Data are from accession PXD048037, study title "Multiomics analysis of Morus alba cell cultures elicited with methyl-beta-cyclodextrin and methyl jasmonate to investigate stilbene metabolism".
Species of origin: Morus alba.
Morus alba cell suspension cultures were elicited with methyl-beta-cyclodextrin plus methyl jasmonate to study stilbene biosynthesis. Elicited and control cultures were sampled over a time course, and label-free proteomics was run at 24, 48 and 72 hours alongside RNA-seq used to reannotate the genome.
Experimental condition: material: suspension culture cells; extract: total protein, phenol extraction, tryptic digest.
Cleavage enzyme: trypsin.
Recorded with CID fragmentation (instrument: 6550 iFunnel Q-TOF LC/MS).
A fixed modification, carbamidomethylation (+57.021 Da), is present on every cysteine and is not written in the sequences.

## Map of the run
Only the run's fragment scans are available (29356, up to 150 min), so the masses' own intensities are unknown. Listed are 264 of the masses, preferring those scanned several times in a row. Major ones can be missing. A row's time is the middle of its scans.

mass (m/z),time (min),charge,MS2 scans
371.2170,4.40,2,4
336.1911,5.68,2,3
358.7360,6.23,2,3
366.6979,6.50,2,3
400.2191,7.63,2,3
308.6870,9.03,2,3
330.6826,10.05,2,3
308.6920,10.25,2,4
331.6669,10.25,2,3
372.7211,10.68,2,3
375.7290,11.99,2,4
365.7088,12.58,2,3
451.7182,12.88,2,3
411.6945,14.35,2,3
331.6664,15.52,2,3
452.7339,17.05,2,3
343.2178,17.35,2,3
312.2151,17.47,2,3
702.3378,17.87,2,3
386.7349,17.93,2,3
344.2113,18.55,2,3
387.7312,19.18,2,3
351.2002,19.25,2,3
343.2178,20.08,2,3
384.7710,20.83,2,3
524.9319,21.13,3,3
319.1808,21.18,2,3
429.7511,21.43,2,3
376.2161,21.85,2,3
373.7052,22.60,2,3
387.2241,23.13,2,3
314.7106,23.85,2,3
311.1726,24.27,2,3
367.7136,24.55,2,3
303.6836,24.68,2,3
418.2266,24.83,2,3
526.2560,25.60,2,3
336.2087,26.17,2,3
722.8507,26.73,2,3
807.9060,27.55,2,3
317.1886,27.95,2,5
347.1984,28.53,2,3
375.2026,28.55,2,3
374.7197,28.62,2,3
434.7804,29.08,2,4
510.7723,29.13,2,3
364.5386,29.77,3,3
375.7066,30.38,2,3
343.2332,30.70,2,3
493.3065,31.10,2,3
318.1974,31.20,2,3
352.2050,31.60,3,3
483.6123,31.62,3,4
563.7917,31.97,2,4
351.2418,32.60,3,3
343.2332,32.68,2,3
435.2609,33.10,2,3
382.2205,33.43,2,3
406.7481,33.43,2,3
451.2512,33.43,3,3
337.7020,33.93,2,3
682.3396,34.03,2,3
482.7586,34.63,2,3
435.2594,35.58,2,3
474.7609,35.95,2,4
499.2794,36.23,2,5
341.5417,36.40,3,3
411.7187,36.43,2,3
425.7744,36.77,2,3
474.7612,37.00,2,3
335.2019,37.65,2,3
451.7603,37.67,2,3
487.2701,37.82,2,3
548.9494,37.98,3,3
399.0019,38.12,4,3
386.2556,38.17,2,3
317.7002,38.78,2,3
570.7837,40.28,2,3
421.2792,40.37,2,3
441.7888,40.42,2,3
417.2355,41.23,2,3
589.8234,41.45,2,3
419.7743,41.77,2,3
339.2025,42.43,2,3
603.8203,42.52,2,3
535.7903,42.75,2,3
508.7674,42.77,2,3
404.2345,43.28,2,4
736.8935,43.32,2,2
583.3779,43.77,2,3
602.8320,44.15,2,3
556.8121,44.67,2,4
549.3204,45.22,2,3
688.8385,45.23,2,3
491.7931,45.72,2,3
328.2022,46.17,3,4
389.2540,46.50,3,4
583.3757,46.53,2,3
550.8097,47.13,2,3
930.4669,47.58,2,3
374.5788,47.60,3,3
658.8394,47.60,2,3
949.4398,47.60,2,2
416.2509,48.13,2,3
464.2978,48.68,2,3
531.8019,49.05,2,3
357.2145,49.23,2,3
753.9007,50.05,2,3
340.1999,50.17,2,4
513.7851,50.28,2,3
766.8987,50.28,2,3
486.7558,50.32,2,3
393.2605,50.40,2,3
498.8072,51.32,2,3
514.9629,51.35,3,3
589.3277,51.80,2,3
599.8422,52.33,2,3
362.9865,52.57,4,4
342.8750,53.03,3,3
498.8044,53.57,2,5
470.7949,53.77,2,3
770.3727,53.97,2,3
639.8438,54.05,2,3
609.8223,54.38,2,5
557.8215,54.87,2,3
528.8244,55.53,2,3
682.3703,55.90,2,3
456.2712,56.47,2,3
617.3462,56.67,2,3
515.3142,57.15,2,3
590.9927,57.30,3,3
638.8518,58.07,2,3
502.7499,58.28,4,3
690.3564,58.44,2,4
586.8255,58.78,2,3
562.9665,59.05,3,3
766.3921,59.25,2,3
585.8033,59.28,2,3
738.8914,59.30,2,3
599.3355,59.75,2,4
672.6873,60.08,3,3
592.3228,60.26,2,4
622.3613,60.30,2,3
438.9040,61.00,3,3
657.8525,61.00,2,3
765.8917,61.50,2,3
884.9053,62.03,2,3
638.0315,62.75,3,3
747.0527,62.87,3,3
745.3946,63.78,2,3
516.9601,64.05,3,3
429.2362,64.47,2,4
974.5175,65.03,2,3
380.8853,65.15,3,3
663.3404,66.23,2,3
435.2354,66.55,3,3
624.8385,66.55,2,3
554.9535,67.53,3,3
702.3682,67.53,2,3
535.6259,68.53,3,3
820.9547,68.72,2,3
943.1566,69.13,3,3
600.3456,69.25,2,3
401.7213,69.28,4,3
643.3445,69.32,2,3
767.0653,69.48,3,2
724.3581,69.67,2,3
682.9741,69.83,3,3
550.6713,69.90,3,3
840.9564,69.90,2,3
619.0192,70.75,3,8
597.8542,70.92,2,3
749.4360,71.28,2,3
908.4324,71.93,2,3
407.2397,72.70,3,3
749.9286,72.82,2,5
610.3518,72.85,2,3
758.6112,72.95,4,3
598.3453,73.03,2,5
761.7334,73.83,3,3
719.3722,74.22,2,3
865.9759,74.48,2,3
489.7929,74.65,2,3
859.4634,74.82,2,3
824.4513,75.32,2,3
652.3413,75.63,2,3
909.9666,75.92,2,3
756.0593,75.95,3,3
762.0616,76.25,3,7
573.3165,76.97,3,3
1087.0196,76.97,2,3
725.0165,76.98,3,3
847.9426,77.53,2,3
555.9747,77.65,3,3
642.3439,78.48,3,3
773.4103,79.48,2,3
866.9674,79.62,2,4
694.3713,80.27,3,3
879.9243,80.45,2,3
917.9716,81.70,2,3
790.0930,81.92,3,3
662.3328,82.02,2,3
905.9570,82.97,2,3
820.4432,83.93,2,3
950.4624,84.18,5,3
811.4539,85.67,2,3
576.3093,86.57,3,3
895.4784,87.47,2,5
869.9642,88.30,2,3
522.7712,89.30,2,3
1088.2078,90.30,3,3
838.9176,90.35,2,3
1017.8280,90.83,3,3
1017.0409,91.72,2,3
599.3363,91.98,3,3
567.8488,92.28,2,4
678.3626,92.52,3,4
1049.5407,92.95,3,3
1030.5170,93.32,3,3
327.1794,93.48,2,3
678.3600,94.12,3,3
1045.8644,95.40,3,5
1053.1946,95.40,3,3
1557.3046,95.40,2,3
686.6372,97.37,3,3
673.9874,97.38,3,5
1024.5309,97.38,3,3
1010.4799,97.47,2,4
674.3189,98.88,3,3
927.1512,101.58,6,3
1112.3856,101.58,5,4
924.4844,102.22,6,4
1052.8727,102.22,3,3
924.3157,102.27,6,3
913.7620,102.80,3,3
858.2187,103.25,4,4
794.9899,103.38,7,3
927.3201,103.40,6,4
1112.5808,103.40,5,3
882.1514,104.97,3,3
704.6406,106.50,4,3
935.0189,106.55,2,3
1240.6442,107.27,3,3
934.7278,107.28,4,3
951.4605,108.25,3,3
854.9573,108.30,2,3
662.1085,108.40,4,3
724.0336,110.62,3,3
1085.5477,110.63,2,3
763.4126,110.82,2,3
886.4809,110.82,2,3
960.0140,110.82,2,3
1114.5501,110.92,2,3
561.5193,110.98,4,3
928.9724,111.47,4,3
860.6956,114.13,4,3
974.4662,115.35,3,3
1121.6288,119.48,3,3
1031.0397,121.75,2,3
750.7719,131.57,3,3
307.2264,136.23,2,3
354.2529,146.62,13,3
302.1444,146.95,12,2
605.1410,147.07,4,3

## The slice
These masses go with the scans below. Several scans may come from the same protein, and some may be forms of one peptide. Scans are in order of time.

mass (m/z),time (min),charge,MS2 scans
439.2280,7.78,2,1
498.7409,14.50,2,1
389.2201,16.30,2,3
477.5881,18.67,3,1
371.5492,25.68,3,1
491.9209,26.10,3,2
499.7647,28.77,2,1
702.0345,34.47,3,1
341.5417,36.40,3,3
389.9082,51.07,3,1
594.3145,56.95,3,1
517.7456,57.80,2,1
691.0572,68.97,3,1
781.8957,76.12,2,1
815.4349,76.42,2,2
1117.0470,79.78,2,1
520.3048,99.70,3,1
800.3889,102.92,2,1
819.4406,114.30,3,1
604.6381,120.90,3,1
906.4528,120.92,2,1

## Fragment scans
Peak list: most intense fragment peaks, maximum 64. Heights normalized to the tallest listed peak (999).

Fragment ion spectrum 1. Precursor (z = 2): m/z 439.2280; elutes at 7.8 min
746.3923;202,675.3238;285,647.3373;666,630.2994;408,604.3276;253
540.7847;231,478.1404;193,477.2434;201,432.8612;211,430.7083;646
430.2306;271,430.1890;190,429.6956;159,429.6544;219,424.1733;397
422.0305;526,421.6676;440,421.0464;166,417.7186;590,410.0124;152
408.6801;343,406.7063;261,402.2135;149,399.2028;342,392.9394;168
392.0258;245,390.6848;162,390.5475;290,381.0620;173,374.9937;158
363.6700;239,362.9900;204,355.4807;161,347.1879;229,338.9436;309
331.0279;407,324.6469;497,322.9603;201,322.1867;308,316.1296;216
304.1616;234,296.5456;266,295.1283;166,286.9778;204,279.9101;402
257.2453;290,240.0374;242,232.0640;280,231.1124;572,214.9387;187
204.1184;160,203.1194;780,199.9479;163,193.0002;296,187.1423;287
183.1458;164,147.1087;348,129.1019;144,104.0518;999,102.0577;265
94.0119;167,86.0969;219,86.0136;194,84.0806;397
Ions assigned:
| m/z | ion |
|---|---|
| 104.0518 | imm(M) |
| 203.1194 | a2+ |
| 647.3373 | y5+ |
| 430.7083 | p-NH3++ |
| 231.1124 | b2+ |
| 630.2994 | y5-NH3+ |
| 84.0806 | imm(K-NH3) |
| 147.1087 | y1+ |
| 347.1879 | y3+ |
| 746.3923 | y6+ |
| 402.2135 | b3+ |
| 129.1019 | y1-H2O+ |
Possible identities:
1. MVK(carb)EAEK | very low

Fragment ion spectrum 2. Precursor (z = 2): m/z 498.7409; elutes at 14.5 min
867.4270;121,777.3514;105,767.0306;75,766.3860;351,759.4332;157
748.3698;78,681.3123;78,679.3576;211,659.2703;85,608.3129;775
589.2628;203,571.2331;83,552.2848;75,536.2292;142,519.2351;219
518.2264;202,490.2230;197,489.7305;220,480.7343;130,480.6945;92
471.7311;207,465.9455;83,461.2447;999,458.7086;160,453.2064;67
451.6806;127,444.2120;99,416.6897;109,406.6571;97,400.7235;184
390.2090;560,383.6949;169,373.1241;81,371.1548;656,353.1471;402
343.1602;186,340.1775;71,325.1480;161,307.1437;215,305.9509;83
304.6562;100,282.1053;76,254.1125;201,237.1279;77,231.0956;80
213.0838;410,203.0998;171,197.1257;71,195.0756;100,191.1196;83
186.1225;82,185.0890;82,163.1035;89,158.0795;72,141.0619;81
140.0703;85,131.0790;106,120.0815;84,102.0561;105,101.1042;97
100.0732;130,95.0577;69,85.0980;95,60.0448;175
Ions assigned:
| m/z | ion |
|---|---|
| 461.2447 | y4+ |
| 608.3129 | y5+ |
| 371.1548 | b4-H2O+ |
| 390.2090 | y3+ |
| 213.0838 | b2-H2O+ |
| 766.3860 | y7+ |
| 489.7305 | p-H2O++ |
| 679.3576 | y6+ |
| 589.2628 | b6-H2O+ |
| 518.2264 | b5-H2O+ |
| 490.2230 | p-NH3++ |
| 60.0448 | imm(S) |
| 203.0998 | a2+ |
| 383.6949 | y7++ |
| 536.2292 | b5+ |
| 867.4270 | y8+ |
| 102.0561 | a1+ |
| 304.6562 | y5++ |
| 444.2120 | y4-NH3+ |
| 120.0815 | imm(F) |
| 231.0956 | b2+ |
| 748.3698 | y7-H2O+ |
| 340.1775 | y6++ |
Possible identities:
1. ETSAFANTR | high

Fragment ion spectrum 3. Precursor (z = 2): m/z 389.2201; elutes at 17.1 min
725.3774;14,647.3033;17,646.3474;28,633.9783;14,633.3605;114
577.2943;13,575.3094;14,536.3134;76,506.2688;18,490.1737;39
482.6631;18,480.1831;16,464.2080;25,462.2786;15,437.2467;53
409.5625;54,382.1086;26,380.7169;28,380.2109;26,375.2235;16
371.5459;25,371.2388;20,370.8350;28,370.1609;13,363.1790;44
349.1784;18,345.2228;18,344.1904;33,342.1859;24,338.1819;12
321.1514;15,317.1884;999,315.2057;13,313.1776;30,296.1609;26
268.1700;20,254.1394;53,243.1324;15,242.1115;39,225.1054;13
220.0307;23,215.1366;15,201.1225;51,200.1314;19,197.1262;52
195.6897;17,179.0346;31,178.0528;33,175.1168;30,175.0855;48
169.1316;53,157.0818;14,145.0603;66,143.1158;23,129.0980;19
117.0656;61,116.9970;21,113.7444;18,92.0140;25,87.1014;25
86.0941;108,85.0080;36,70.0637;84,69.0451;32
Ions assigned:
| m/z | ion |
|---|---|
| 317.1884 | y5++ |
| 633.3605 | y5+ |
| 70.0637 | imm(P) |
| 536.3134 | y4+ |
| 145.0603 | b2+ |
| 117.0656 | a2+ |
| 169.1316 | internal PV-CO |
| 437.2467 | y3+ |
| 197.1262 | internal PV |
| 242.1115 | b3+ |
| 175.1168 | y1+ |
| 380.2109 | p-H2O++ |
| 321.1514 | y2-NH3+ |
| 338.1819 | y2+ |
Possible identities:
1. GSPVVYR | fairly high

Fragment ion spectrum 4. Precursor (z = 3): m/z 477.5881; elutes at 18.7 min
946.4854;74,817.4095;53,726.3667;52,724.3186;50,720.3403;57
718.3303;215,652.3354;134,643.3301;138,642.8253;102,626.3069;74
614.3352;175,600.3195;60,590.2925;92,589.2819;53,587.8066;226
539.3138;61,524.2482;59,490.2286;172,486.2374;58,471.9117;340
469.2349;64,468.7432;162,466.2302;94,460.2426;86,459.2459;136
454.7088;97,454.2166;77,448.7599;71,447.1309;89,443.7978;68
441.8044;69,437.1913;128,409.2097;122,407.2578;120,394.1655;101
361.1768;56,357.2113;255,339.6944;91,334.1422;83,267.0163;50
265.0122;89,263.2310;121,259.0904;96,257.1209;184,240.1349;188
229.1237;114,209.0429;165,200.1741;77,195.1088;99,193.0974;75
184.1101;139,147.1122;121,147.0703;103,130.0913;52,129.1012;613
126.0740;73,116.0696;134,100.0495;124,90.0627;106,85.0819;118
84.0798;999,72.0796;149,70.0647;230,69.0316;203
Ions assigned:
| m/z | ion |
|---|---|
| 84.0798 | imm(K-NH3) |
| 471.9117 | p-NH3+++ |
| 357.2113 | b6++ |
| 718.3303 | y6+ |
| 240.1349 | b2-H2O+ |
| 490.2286 | y4+ |
| 72.0796 | imm(V) |
| 643.3301 | y11-NH3++ |
| 409.2097 | y7++ |
| 85.0819 | imm(K-NH3) 13C |
| 642.8253 | y11-H2O++ |
| 469.2349 | b4-NH3+ |
| 600.3195 | b10++ |
| 361.1768 | y3+ |
| 817.4095 | y7+ |
Possible identities:
1. KEEVKVEVEEGR | fairly high

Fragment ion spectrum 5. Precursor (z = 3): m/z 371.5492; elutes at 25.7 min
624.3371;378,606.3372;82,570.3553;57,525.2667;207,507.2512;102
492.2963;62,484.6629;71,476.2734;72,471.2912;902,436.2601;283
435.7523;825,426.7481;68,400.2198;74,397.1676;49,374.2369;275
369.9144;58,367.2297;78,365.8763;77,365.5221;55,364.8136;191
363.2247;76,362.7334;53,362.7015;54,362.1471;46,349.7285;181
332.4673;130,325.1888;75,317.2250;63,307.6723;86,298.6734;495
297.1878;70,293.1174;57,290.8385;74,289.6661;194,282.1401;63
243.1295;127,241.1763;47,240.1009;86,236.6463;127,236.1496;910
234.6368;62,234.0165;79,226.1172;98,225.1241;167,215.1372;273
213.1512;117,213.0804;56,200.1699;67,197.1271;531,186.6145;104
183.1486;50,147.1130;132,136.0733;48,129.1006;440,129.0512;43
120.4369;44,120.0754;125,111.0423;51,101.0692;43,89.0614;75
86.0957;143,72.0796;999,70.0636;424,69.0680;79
Ions assigned:
| m/z | ion |
|---|---|
| 72.0796 | imm(V) |
| 236.1496 | y5++ |
| 471.2912 | y5+ |
| 435.7523 | y9++ |
| 197.1271 | internal VP |
| 129.1006 | y1-H2O+ |
| 70.0636 | imm(P) |
| 624.3371 | b6-H2O+ |
| 374.2369 | y4+ |
| 215.1372 | a2+ |
| 525.2667 | b5-H2O+ |
| 349.7285 | y7++ |
| 225.1241 | b2-H2O+ |
| 86.0957 | imm(L/I) |
| 147.1130 | y1+ |
| 243.1295 | b2+ |
| 226.1172 | internal PGA |
| 365.8763 | p-NH3+++ |
| 290.8385 | y9+++ |
| 426.7481 | y9-H2O++ |
| 282.1401 | b3-H2O+ |
| 492.2963 | y10++ |
| 570.3553 | y6+ |
| 397.1676 | b4-H2O+ |
Possible identities:
1. ELGDKVPGAVK | high

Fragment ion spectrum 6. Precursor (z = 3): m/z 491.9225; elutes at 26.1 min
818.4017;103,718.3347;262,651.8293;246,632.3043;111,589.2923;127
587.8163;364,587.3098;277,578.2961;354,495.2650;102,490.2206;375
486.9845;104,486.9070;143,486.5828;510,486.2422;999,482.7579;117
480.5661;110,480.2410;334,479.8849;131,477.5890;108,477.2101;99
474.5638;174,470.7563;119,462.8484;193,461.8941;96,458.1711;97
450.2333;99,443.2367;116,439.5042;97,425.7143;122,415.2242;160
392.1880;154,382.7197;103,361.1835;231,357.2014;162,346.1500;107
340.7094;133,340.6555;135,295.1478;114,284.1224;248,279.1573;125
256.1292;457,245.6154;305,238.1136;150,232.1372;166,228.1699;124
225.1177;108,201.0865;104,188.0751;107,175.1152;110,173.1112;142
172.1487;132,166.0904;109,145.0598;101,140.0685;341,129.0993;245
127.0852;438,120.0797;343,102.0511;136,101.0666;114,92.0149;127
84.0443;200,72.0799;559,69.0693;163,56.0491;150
Compared with scan 4, this peptide measures about 43.00 Da heavier. Recurring here: scan 4's y3+, y4+ and y6+.
Ions assigned:
| m/z | ion |
|---|---|
| 486.2422 | p-NH3+++ |
| 72.0799 | imm(V) |
| 256.1292 | b4-H2O++ |
| 490.2206 | y4+ |
| 587.8163 | y10++ 13C |
| 578.2961 | y10-H2O++ |
| 245.6154 | y4++ |
| 587.3098 | y10++ |
| 718.3347 | y6+ |
| 284.1224 | b2-NH3+ |
| 651.8293 | y11++ |
| 361.1835 | y3+ |
| 84.0443 | imm(E-H2O) |
| 232.1372 | y2+ |
| 589.2923 | y5+ |
| 443.2367 | b7++ |
| 295.1478 | y5++ |
Possible identities:
1. K(carb)EEVKVEVEEGR | fairly high

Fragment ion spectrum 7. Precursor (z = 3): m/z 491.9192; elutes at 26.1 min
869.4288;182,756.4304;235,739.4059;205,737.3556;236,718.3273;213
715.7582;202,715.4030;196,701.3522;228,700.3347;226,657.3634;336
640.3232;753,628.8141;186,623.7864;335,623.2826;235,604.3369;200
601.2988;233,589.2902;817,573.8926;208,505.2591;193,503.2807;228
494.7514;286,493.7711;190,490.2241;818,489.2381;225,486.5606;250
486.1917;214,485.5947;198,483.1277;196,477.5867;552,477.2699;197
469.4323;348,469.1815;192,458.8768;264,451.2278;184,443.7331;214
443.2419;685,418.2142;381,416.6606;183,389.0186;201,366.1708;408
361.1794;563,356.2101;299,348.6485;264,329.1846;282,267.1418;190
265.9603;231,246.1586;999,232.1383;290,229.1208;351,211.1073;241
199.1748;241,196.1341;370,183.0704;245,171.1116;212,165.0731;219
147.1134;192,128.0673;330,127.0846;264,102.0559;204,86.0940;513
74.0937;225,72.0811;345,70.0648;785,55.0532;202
Same precursor as scan 6 and at about the same time. A modification may sit on another residue here, which would move the fragments between the two sites. Recurring here: scan 6's b7++, y2+, y3+, y4+, y5+ and y6+.
Ions assigned:
| m/z | ion |
|---|---|
| 490.2241 | y4+ |
| 589.2902 | y5+ |
| 640.3232 | b5-NH3+ |
| 443.2419 | b7++ |
| 361.1794 | y3+ |
| 72.0811 | imm(V) |
| 657.3634 | b5+ |
| 232.1383 | y2+ |
| 494.7514 | y8++ |
| 329.1846 | b5++ |
| 756.4304 | b6+ |
| 700.3347 | y6-H2O+ |
| 718.3273 | y6+ |
| 739.4059 | b6-NH3+ |
| 102.0559 | imm(E) |
Possible identities:
1. KEEVK(carb)VEVEEGR | medium
2. K(carb)EEVKVEVEEGR | very low

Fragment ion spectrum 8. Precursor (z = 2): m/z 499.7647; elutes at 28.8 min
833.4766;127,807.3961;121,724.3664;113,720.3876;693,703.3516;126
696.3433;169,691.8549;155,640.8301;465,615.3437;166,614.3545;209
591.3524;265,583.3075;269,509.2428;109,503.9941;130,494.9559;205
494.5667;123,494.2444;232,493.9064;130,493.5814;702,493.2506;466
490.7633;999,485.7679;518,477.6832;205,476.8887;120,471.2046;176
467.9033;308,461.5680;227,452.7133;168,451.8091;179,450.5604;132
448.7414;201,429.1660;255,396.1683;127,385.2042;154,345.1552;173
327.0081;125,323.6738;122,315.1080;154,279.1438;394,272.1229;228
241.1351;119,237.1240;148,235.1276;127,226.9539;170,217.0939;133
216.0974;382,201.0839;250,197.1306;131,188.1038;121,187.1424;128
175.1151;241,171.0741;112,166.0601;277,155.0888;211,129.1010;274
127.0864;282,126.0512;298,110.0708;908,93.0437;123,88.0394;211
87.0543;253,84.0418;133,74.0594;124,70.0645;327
Ions assigned:
| m/z | ion |
|---|---|
| 490.7633 | p-H2O++ |
| 110.0708 | imm(H) |
| 720.3876 | y6+ |
| 279.1438 | b2+ |
| 166.0601 | b1+ |
| 591.3524 | y5+ |
| 833.4766 | y7+ |
| 703.3516 | y6-NH3+ |
| 74.0594 | imm(T) |
| 509.2428 | b4+ |
Possible identities:
1. (fo)-HIETTITR | medium

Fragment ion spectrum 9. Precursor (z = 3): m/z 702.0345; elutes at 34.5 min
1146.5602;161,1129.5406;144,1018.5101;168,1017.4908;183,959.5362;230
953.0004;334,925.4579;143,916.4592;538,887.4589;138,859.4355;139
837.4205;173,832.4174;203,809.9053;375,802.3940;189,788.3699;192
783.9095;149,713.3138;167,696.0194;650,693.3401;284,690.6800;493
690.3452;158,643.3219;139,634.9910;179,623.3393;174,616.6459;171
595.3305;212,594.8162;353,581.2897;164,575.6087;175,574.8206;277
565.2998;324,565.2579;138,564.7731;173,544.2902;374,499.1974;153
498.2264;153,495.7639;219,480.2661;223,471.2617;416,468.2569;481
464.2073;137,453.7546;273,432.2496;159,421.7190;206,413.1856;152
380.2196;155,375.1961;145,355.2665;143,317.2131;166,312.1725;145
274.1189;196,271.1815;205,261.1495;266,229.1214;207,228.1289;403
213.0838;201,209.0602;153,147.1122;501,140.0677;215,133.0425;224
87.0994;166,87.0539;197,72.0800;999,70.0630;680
Ions assigned:
| m/z | ion |
|---|---|
| 72.0800 | imm(V) |
| 70.0630 | imm(P) |
| 696.0194 | p-H2O+++ |
| 916.4592 | y10+ |
| 147.1122 | y1+ |
| 468.2569 | b4+ |
| 471.2617 | b9-H2O++ |
| 809.9053 | y17-H2O++ |
| 544.2902 | b10++ |
| 594.8162 | b11++ |
| 565.2998 | b5+ |
| 959.5362 | b9+ |
| 480.2661 | b9++ |
| 87.0539 | imm(N) |
| 802.3940 | y8+ |
| 1017.4908 | y11+ |
| 623.3393 | b12++ |
| 564.7731 | y12-NH3++ |
| 317.2131 | y3+ |
| 432.2496 | y4+ |
| 643.3219 | b13-NH3++ |
| 859.4355 | y9+ |
Possible identities:
1. RVPDPPPTVQTGGGNQADGLK | high

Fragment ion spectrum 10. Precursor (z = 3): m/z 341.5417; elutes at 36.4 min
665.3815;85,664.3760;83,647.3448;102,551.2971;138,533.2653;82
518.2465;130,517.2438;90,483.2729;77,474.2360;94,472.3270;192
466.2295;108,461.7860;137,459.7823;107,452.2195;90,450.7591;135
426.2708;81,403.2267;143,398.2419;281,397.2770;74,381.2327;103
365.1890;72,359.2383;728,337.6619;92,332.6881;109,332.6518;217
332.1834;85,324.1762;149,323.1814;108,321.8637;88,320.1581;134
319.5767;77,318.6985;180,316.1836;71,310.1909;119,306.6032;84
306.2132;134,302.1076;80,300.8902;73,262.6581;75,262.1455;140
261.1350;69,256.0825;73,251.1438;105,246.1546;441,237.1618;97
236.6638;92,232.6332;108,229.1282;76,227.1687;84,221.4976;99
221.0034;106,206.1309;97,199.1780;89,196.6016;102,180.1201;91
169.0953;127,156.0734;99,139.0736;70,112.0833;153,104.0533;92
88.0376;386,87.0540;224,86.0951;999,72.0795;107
Ions assigned:
| m/z | ion |
|---|---|
| 86.0951 | imm(L/I) |
| 359.2383 | y3+ |
| 246.1546 | y2+ |
| 398.2419 | y7++ |
| 87.0540 | a1+ |
| 472.3270 | y4+ |
| 324.1762 | b6-NH3++ |
| 551.2971 | b5+ |
| 332.6881 | b6++ |
| 72.0795 | imm(V) |
| 647.3448 | b6-NH3+ |
| 236.6638 | y4++ |
| 180.1201 | y3++ |
| 452.2195 | b4+ |
| 664.3760 | b6+ |
| 229.1282 | y2-NH3+ |
| 397.2770 | internal VLLA |
| 365.1890 | b3+ |
Possible identities:
1. NLHSVLLAR | high

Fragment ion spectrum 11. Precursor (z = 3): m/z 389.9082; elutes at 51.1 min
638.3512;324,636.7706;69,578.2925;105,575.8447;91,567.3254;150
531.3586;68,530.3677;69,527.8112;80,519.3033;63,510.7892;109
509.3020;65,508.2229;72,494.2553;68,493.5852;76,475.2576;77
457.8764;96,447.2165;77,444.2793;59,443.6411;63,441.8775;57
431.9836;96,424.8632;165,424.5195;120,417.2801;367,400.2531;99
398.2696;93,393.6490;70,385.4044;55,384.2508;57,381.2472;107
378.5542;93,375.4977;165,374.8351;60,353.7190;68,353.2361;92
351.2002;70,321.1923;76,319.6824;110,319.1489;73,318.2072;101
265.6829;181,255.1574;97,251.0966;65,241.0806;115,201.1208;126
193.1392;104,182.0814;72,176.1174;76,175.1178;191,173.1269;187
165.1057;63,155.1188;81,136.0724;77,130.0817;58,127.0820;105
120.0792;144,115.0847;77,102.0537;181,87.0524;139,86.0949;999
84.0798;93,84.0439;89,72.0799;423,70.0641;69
Ions assigned:
| m/z | ion |
|---|---|
| 86.0949 | imm(L/I) |
| 72.0799 | imm(V) |
| 417.2801 | y3+ |
| 638.3512 | b6+ |
| 265.6829 | y4++ |
| 102.0537 | imm(E) |
| 381.2472 | b4+ |
| 318.2072 | y2+ |
| 400.2531 | y3-NH3+ |
| 84.0798 | imm(K-NH3) |
| 84.0439 | imm(E-H2O) |
| 527.8112 | y9++ |
| 70.0641 | imm(P) |
| 530.3677 | y4+ |
| 509.3020 | b5+ |
| 519.3033 | y9-NH3++ |
Possible identities:
1. IPAVQELVKK(carb) | low
2. IPAVQELVK(carb)K | very low

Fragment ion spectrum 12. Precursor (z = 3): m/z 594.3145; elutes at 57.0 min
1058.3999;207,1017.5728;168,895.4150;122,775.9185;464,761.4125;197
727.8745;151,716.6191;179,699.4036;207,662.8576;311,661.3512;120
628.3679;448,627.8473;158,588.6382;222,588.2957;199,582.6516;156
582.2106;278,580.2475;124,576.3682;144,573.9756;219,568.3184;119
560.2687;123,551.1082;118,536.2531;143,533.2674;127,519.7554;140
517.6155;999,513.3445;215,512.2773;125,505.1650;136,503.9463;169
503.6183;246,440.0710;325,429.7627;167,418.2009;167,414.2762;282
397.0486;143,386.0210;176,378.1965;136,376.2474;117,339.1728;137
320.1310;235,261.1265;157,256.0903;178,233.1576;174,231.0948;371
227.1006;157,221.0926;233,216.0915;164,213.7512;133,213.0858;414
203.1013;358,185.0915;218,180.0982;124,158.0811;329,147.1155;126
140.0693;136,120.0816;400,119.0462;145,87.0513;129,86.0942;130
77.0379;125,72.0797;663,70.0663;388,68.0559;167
Ions assigned:
| m/z | ion |
|---|---|
| 517.6155 | y14+++ |
| 72.0797 | imm(V) |
| 775.9185 | y14++ |
| 628.3679 | y6+ |
| 213.0858 | b2-H2O+ |
| 120.0816 | imm(F) |
| 70.0663 | imm(P) |
| 231.0948 | b2+ |
| 203.1013 | a2+ |
| 414.2762 | y4+ |
| 588.6382 | p-NH3+++ |
| 513.3445 | y5+ |
| 699.4036 | y7+ |
| 1017.5728 | y9+ |
| 86.0942 | imm(L/I) |
| 147.1155 | y1+ |
Possible identities:
1. ETPEAHVFK(carb)ADVPGLK | low

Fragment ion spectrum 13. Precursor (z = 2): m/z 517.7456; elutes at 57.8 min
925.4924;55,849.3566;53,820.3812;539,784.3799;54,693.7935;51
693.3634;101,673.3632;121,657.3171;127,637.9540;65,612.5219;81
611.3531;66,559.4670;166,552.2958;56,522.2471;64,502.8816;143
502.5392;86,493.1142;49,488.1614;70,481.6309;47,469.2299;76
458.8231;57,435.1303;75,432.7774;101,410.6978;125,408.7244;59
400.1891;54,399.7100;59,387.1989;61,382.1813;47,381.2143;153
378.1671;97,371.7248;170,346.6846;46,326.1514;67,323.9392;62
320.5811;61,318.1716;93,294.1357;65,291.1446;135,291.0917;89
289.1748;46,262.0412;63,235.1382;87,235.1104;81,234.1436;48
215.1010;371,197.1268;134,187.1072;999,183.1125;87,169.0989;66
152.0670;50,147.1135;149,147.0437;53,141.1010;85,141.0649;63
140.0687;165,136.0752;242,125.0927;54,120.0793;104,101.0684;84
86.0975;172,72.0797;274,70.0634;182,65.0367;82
Ions assigned:
| m/z | ion |
|---|---|
| 187.1072 | a2+ |
| 820.3812 | y6+ |
| 215.1010 | b2+ |
| 72.0797 | imm(V) |
| 136.0752 | imm(Y) |
| 381.2143 | y3+ |
| 147.1135 | y1+ |
| 657.3171 | y5+ |
| 410.6978 | y6++ |
| 120.0793 | imm(F) |
| 378.1671 | b3+ |
| 234.1436 | y2+ |
Possible identities:
1. DVYEFFSK | fairly high

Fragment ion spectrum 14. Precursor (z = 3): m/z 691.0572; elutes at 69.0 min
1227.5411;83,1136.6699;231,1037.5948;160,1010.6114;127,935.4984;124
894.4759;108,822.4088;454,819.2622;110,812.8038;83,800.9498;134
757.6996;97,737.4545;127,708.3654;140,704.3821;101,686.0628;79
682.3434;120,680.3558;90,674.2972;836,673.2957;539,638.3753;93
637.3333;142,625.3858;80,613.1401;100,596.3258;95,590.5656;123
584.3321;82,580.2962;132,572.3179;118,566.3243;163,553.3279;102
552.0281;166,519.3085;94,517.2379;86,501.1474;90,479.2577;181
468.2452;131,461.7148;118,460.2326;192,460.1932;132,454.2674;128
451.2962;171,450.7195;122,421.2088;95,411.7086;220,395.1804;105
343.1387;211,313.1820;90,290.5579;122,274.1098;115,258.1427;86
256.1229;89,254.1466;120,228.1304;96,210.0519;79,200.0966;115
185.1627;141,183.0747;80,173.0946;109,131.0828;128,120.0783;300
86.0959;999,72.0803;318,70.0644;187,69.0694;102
Ions assigned:
| m/z | ion |
|---|---|
| 86.0959 | imm(L/I) |
| 822.4088 | y9+ |
| 72.0803 | imm(V) |
| 120.0783 | imm(F) |
| 1136.6699 | b11+ |
| 411.7086 | y9++ |
| 70.0644 | imm(P) |
| 479.2577 | y5+ |
| 566.3243 | b6-H2O+ |
| 1037.5948 | b10+ |
| 637.3333 | y7+ |
| 708.3654 | y8+ |
| 800.9498 | y16++ |
| 468.2452 | y10++ |
| 454.2674 | internal LKPD |
| 131.0828 | a2+ |
| 935.4984 | y10+ |
| 254.1466 | b3-H2O+ |
| 519.3085 | b10++ |
| 680.3558 | y14++ |
| 584.3321 | b6+ |
| 625.3858 | b12++ |
Possible identities:
1. ASIQALKPDLVINAGTAGGFK | fairly high

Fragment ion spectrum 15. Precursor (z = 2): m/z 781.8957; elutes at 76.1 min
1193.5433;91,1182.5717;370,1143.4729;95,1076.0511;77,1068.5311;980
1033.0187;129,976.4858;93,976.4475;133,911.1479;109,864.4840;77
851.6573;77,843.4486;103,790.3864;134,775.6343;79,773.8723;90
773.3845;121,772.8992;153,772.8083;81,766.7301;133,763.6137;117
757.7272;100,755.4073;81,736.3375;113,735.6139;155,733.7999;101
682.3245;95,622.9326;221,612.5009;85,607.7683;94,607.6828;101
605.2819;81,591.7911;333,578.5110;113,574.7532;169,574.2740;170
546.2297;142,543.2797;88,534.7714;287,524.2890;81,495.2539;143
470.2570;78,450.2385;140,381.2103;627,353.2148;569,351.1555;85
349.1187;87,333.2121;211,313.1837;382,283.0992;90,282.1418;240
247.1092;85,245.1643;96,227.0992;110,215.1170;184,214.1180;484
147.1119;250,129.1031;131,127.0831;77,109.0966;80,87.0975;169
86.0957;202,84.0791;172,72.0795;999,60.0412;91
Ions assigned:
| m/z | ion |
|---|---|
| 72.0795 | imm(V) |
| 1068.5311 | y9+ |
| 381.2103 | b4+ |
| 353.2148 | a4+ |
| 214.1180 | internal VN |
| 313.1837 | internal VVN |
| 1182.5717 | y10+ |
| 591.7911 | y10++ |
| 534.7714 | y9++ |
| 147.1119 | y1+ |
| 282.1418 | b3+ |
| 333.2121 | y3+ |
| 84.0791 | imm(K-NH3) |
| 495.2539 | b5+ |
| 129.1031 | y1-H2O+ |
| 773.3845 | p-NH3++ |
Possible identities:
1. (pyro)-QAVVNPENTFFSVK | fairly high

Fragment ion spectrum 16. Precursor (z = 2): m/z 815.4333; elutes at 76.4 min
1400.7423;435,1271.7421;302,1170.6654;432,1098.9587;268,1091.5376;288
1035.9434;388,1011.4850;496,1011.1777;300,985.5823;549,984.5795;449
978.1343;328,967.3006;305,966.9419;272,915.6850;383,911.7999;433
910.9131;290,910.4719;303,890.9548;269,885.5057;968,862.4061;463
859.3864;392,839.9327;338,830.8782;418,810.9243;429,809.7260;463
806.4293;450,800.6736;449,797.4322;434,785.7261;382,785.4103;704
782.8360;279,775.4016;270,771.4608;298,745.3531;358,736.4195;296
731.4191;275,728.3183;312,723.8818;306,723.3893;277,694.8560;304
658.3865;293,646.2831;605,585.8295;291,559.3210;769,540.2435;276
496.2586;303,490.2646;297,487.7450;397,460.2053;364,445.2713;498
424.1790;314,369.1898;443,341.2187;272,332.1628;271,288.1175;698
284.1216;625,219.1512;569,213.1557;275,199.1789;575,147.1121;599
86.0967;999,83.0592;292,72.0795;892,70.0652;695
Ions assigned:
| m/z | ion |
|---|---|
| 86.0967 | imm(L/I) |
| 885.5057 | y8+ |
| 72.0795 | imm(V) |
| 559.3210 | y5+ |
| 288.1175 | internal SAE |
| 646.2831 | b6+ |
| 147.1121 | y1+ |
| 985.5823 | y9+ 13C |
| 445.2713 | y4+ |
| 806.4293 | p-H2O++ |
| 984.5795 | y9+ |
| 1400.7423 | y12+ |
| 1170.6654 | y10+ |
| 859.3864 | b8+ |
| 460.2053 | b5+ |
| 745.3531 | b7+ |
| 771.4608 | y7+ |
| 658.3865 | y6+ |
| 585.8295 | y10++ |
Possible identities:
1. ASAETWVNLVNGLQK | high

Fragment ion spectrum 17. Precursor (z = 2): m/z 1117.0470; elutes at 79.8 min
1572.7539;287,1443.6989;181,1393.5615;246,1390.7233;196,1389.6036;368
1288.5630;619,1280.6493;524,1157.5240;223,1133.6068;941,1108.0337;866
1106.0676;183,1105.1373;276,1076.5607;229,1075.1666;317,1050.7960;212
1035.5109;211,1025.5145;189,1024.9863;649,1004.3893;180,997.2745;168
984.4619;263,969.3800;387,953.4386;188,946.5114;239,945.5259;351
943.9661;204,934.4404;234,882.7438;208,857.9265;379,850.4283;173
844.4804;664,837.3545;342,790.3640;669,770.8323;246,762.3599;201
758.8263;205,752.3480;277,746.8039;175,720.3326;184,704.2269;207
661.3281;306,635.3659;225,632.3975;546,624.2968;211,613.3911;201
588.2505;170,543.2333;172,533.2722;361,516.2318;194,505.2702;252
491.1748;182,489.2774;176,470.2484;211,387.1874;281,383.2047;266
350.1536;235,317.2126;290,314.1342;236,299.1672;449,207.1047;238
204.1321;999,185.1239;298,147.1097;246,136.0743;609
Ions assigned:
| m/z | ion |
|---|---|
| 204.1321 | y2+ |
| 1133.6068 | y11+ |
| 1108.0337 | p-H2O++ |
| 790.3640 | b8+ |
| 844.4804 | y8+ |
| 1024.9863 | y19++ |
| 1288.5630 | b12+ |
| 136.0743 | imm(Y) |
| 632.3975 | y6+ |
| 1280.6493 | y12+ |
| 1389.6036 | b13+ |
| 533.2722 | b6+ |
| 945.5259 | y9+ |
| 661.3281 | b7+ |
| 317.2126 | y3+ |
| 1572.7539 | y14+ |
| 314.1342 | internal TPD |
| 934.4404 | y18-H2O++ |
| 1076.5607 | y10+ |
| 1157.5240 | b11+ |
| 953.4386 | b9+ |
| 1443.6989 | y13+ |
Possible identities:
1. LAYGGAQEYFGMTPDLTTLGK | high

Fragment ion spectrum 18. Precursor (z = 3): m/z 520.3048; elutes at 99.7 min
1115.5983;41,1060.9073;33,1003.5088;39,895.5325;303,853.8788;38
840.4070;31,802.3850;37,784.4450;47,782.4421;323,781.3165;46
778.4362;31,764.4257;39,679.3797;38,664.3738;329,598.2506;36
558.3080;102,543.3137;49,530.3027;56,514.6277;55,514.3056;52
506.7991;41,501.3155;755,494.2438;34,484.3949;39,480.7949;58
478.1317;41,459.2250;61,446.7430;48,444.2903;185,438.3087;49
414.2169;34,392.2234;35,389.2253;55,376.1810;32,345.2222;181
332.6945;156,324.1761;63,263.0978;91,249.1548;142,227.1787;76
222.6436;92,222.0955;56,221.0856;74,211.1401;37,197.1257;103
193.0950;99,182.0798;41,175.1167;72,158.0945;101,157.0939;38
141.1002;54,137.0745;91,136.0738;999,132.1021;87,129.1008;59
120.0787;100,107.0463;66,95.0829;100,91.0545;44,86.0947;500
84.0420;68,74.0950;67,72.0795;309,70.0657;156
Ions assigned:
| m/z | ion |
|---|---|
| 136.0738 | imm(Y) |
| 501.3155 | y5+ |
| 86.0947 | imm(L/I) |
| 664.3738 | y6+ |
| 782.4421 | b7+ |
| 72.0795 | imm(V) |
| 895.5325 | b8+ |
| 444.2903 | y4+ |
| 345.2222 | y3+ |
| 332.6945 | y6++ |
| 70.0657 | imm(P) |
| 197.1257 | internal PV |
| 158.0945 | y1-NH3+ |
| 120.0787 | imm(F) |
| 175.1167 | y1+ |
| 324.1761 | y6-NH3++ |
| 389.2253 | y7++ |
| 514.6277 | p-NH3+++ |
| 514.3056 | p-H2O+++ |
| 446.7430 | y8++ |
| 1115.5983 | b10+ |
| 764.4257 | b7-H2O+ |
| 211.1401 | b2+ |
Possible identities:
1. IPIPVFDLYGVGLR | high

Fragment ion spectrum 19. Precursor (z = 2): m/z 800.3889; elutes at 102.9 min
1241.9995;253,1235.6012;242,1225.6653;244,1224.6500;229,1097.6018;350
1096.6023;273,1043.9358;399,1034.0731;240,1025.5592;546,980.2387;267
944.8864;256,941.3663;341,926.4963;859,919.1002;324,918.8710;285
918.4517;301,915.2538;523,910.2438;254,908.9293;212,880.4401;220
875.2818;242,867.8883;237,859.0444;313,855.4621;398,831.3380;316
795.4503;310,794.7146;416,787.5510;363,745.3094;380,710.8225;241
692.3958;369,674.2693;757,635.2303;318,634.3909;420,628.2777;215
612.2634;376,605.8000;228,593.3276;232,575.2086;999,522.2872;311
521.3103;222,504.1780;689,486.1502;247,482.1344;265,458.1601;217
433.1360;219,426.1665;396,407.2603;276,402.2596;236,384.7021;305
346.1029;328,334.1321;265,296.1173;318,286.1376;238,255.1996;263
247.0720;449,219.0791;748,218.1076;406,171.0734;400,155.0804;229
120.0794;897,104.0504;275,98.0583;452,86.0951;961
Ions assigned:
| m/z | ion |
|---|---|
| 575.2086 | b6+ |
| 86.0951 | imm(L/I) |
| 120.0794 | imm(F) |
| 926.4963 | y8+ |
| 674.2693 | b7+ |
| 219.0791 | a2+ |
| 504.1780 | b5+ |
| 1025.5592 | y9+ |
| 247.0720 | b2+ |
| 855.4621 | y7+ |
| 745.3094 | b8+ |
| 692.3958 | y6+ |
| 1097.6018 | y10+ 13C |
| 522.2872 | y4+ |
| 407.2603 | y3+ |
| 104.0504 | imm(M) |
| 1096.6023 | y10+ |
| 286.1376 | internal VAD |
| 593.3276 | y5+ |
| 1224.6500 | y12+ |
| 433.1360 | b4+ |
Possible identities:
1. DMEGAAVAYVADLFK | high

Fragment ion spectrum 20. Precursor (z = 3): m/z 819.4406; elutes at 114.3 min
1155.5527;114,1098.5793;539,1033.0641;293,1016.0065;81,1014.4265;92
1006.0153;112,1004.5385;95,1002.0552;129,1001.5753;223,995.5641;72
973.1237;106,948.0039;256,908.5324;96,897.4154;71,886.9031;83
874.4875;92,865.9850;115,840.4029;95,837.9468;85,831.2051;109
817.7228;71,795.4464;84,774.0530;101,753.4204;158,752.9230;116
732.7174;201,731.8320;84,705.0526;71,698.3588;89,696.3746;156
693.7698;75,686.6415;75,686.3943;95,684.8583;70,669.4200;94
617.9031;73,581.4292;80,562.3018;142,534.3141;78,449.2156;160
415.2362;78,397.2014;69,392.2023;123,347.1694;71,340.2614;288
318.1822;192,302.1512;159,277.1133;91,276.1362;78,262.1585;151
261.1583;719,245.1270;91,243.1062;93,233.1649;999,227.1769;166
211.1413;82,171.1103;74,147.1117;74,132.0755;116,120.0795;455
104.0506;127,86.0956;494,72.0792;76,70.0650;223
Ions assigned:
| m/z | ion |
|---|---|
| 233.1649 | a2+ |
| 261.1583 | b2+ |
| 1098.5793 | y20++ |
| 86.0956 | imm(L/I) |
| 120.0795 | imm(F) |
| 1033.0641 | y19++ |
| 948.0039 | y17++ |
| 70.0650 | imm(P) |
| 732.7174 | y20+++ |
| 318.1822 | internal GLF |
| 449.2156 | b4+ |
| 302.1512 | internal IMG |
| 753.4204 | y14++ 13C |
| 696.3746 | y6+ |
| 562.3018 | b5+ |
| 104.0506 | imm(M) |
| 392.2023 | b3+ |
| 752.9230 | y14++ |
| 908.5324 | y8+ |
| 1004.5385 | y18++ |
| 243.1062 | internal NQ |
| 874.4875 | y16++ |
| 795.4464 | y7+ |
| 415.2362 | internal IMGL |
| 534.3141 | a5+ |
| 72.0792 | imm(V) |
| 147.1117 | y1+ |
| 995.5641 | y9+ |
Possible identities:
1. FIMGLFENPLADLSLVNQLGHK | high

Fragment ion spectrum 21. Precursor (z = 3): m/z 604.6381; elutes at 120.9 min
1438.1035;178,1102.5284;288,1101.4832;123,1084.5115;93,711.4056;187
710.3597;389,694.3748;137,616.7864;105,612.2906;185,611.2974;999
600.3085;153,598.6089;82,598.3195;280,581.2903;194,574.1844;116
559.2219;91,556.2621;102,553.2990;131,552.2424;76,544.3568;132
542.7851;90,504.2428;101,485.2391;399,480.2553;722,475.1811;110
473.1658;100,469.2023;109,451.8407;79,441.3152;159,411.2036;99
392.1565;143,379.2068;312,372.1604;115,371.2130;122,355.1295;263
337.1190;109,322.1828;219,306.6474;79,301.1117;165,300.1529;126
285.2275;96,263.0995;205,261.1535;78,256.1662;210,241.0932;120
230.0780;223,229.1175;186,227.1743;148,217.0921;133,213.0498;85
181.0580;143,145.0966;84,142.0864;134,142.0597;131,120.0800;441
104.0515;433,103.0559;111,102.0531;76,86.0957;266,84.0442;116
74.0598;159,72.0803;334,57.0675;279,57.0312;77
Ions assigned:
| m/z | ion |
|---|---|
| 611.2974 | y5+ |
| 480.2553 | y4+ |
| 120.0800 | imm(F) |
| 104.0515 | imm(M) |
| 485.2391 | b5+ |
| 710.3597 | y6+ |
| 72.0803 | imm(V) |
| 379.2068 | y3+ |
| 1102.5284 | b10+ |
| 598.3195 | b6+ |
| 86.0957 | imm(L/I) |
| 355.1295 | b4-NH3+ |
| 230.0780 | b2+ |
| 322.1828 | y2+ |
| 256.1662 | internal AAL |
| 263.0995 | internal FD |
| 581.2903 | b6-NH3+ |
| 711.4056 | b7+ |
| 229.1175 | internal EV |
| 301.1117 | b3+ |
| 74.0598 | imm(T) |
| 227.1743 | internal LL |
| 694.3748 | b7-NH3+ |
| 1101.4832 | y9+ |
| 84.0442 | imm(E-H2O) |
| 475.1811 | internal DEVM |
| 469.2023 | y8-NH3++ |
| 411.2036 | y7-H2O++ |
| 1084.5115 | b10-H2O+ |
| 213.0498 | b2-NH3+ |
| 102.0531 | imm(E) |
Possible identities:
1. DNAALLIFDEVMTGFR | high

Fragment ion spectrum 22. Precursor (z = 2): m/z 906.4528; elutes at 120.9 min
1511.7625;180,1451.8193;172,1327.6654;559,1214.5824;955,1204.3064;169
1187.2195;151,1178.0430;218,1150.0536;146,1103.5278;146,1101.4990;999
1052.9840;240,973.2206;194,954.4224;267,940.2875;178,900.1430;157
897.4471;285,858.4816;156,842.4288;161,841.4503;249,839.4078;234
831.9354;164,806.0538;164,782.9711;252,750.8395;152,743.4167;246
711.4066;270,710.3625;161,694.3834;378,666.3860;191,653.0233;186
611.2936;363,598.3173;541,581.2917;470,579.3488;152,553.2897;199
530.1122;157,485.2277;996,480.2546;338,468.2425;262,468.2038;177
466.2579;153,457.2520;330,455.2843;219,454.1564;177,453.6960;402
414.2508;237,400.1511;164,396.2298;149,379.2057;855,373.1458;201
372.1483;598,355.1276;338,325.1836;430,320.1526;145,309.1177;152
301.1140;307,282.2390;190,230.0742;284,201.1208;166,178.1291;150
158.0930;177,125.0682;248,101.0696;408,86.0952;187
Same neutral mass as scan 21, in a different charge state and at about the same time. Shared peaks include that scan's b5+, b6+, b7+, y3+, y4+, y5+, y6+ and y9+.
Ions assigned:
| m/z | ion |
|---|---|
| 1101.4990 | y9+ |
| 485.2277 | b5+ |
| 1214.5824 | y10+ |
| 379.2057 | y3+ |
| 372.1483 | b4+ |
| 1327.6654 | y11+ |
| 598.3173 | b6+ |
| 581.2917 | b6-NH3+ |
| 694.3834 | b7-NH3+ |
| 611.2936 | y5+ |
| 480.2546 | y4+ |
| 355.1276 | b4-NH3+ |
| 301.1140 | b3+ |
| 897.4471 | p-H2O++ |
| 230.0742 | b2+ |
| 711.4066 | b7+ |
| 954.4224 | y8+ |
| 841.4503 | b8-NH3+ |
| 839.4078 | y7+ |
| 86.0952 | imm(L/I) |
| 1511.7625 | y13+ |
| 468.2038 | b5-NH3+ |
| 158.0930 | y1-NH3+ |
| 710.3625 | y6+ |
| 858.4816 | b8+ |
Possible identities:
1. DNAALLIFDEVMTGFR | high

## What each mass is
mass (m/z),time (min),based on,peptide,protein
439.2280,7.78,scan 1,MVK(carb)EAEK (only a guess),"Stromal 70 kDa heat shock-related protein (W9R0D5), if the peptide is right"
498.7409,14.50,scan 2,ETSAFANTR,Uncharacterized protein (W9T1P1)
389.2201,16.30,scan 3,GSPVVYR,Peroxisomal membrane protein PEX14 (W9RQB1)
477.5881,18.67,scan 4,KEEVKVEVEEGR,Uncharacterized protein (W9T1P1)
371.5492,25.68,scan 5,ELGDKVPGAVK,Stromal 70 kDa heat shock-related protein (W9R0D5)
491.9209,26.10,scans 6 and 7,K(carb)EEVKVEVEEGR,Uncharacterized protein (W9T1P1)
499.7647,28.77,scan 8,(fo)-HIETTITR (uncertain),"Stromal 70 kDa heat shock-related protein (W9R0D5), if the peptide is right"
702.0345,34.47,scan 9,RVPDPPPTVQTGGGNQADGLK,Peroxisomal membrane protein PEX14 (W9RQB1)
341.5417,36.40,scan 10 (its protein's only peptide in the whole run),NLHSVLLAR,"glucan endo-1,3-beta-D-glucosidase (W9RJ28) (rests on one peptide)"
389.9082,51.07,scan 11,IPAVQELVKK(carb) (site uncertain),Stromal 70 kDa heat shock-related protein (W9R0D5)
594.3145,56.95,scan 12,ETPEAHVFK(carb)ADVPGLK (only a guess),"Uncharacterized protein (W9T1P1), if the peptide is right"
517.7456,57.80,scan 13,DVYEFFSK,RNA-binding protein 39 (W9QGD1)
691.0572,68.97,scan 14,ASIQALKPDLVINAGTAGGFK,5'-methylthioadenosine/S-adenosylhomocysteine nucleosidase 2 (W9R224)
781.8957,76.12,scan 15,(pyro)-QAVVNPENTFFSVK,Stromal 70 kDa heat shock-related protein (W9R0D5)
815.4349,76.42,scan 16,ASAETWVNLVNGLQK,beta-glucosidase (W9RE06)
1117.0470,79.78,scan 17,LAYGGAQEYFGMTPDLTTLGK,"glutamate-1-semialdehyde 2,1-aminomutase (W9R5H4)"
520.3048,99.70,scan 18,IPIPVFDLYGVGLR,5'-methylthioadenosine/S-adenosylhomocysteine nucleosidase 2 (W9R224)
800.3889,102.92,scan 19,DMEGAAVAYVADLFK,5'-methylthioadenosine/S-adenosylhomocysteine nucleosidase 2 (W9R224)
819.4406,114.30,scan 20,FIMGLFENPLADLSLVNQLGHK,beta-glucosidase (W9RE06)
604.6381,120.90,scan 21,DNAALLIFDEVMTGFR,"glutamate-1-semialdehyde 2,1-aminomutase (W9R5H4)"
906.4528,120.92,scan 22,DNAALLIFDEVMTGFR,"glutamate-1-semialdehyde 2,1-aminomutase (W9R5H4)"

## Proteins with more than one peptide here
- Scans 2, 4, 6 and 7: 2 peptides of Uncharacterized protein (L484_000338, W9T1P1, Morus notabilis). These scans cover residues 44-52 and 73-84 of its 161 residues. Scan 12 may belong here too.
- Scans 3 and 9: 2 peptides of Peroxisomal membrane protein PEX14 (L484_015016, W9RQB1, Morus notabilis). These scans cover residues 77-83 and 103-123 of its 541 residues.
- Scans 5, 11 and 15: 3 peptides of Stromal 70 kDa heat shock-related protein (L484_002330, W9R0D5, Morus notabilis). These scans cover residues 122-135, 406-415 and 612-622 of its 707 residues. Scans 1 and 8 may belong here too.
- Scans 14, 18 and 19: 3 peptides of 5'-methylthioadenosine/S-adenosylhomocysteine nucleosidase 2 (L484_003229, W9R224, Morus notabilis). These scans cover residues 100-120, 142-155 and 199-213 of its 266 residues.
- Scans 16 and 20: 2 peptides of beta-glucosidase (L484_009351, W9RE06, Morus notabilis). These scans cover residues 109-123 and 371-392 of its 620 residues.
- Scans 17, 21 and 22: 2 peptides of glutamate-1-semialdehyde 2,1-aminomutase (L484_008822, W9R5H4, Morus notabilis). These scans cover residues 280-316 of its 476 residues.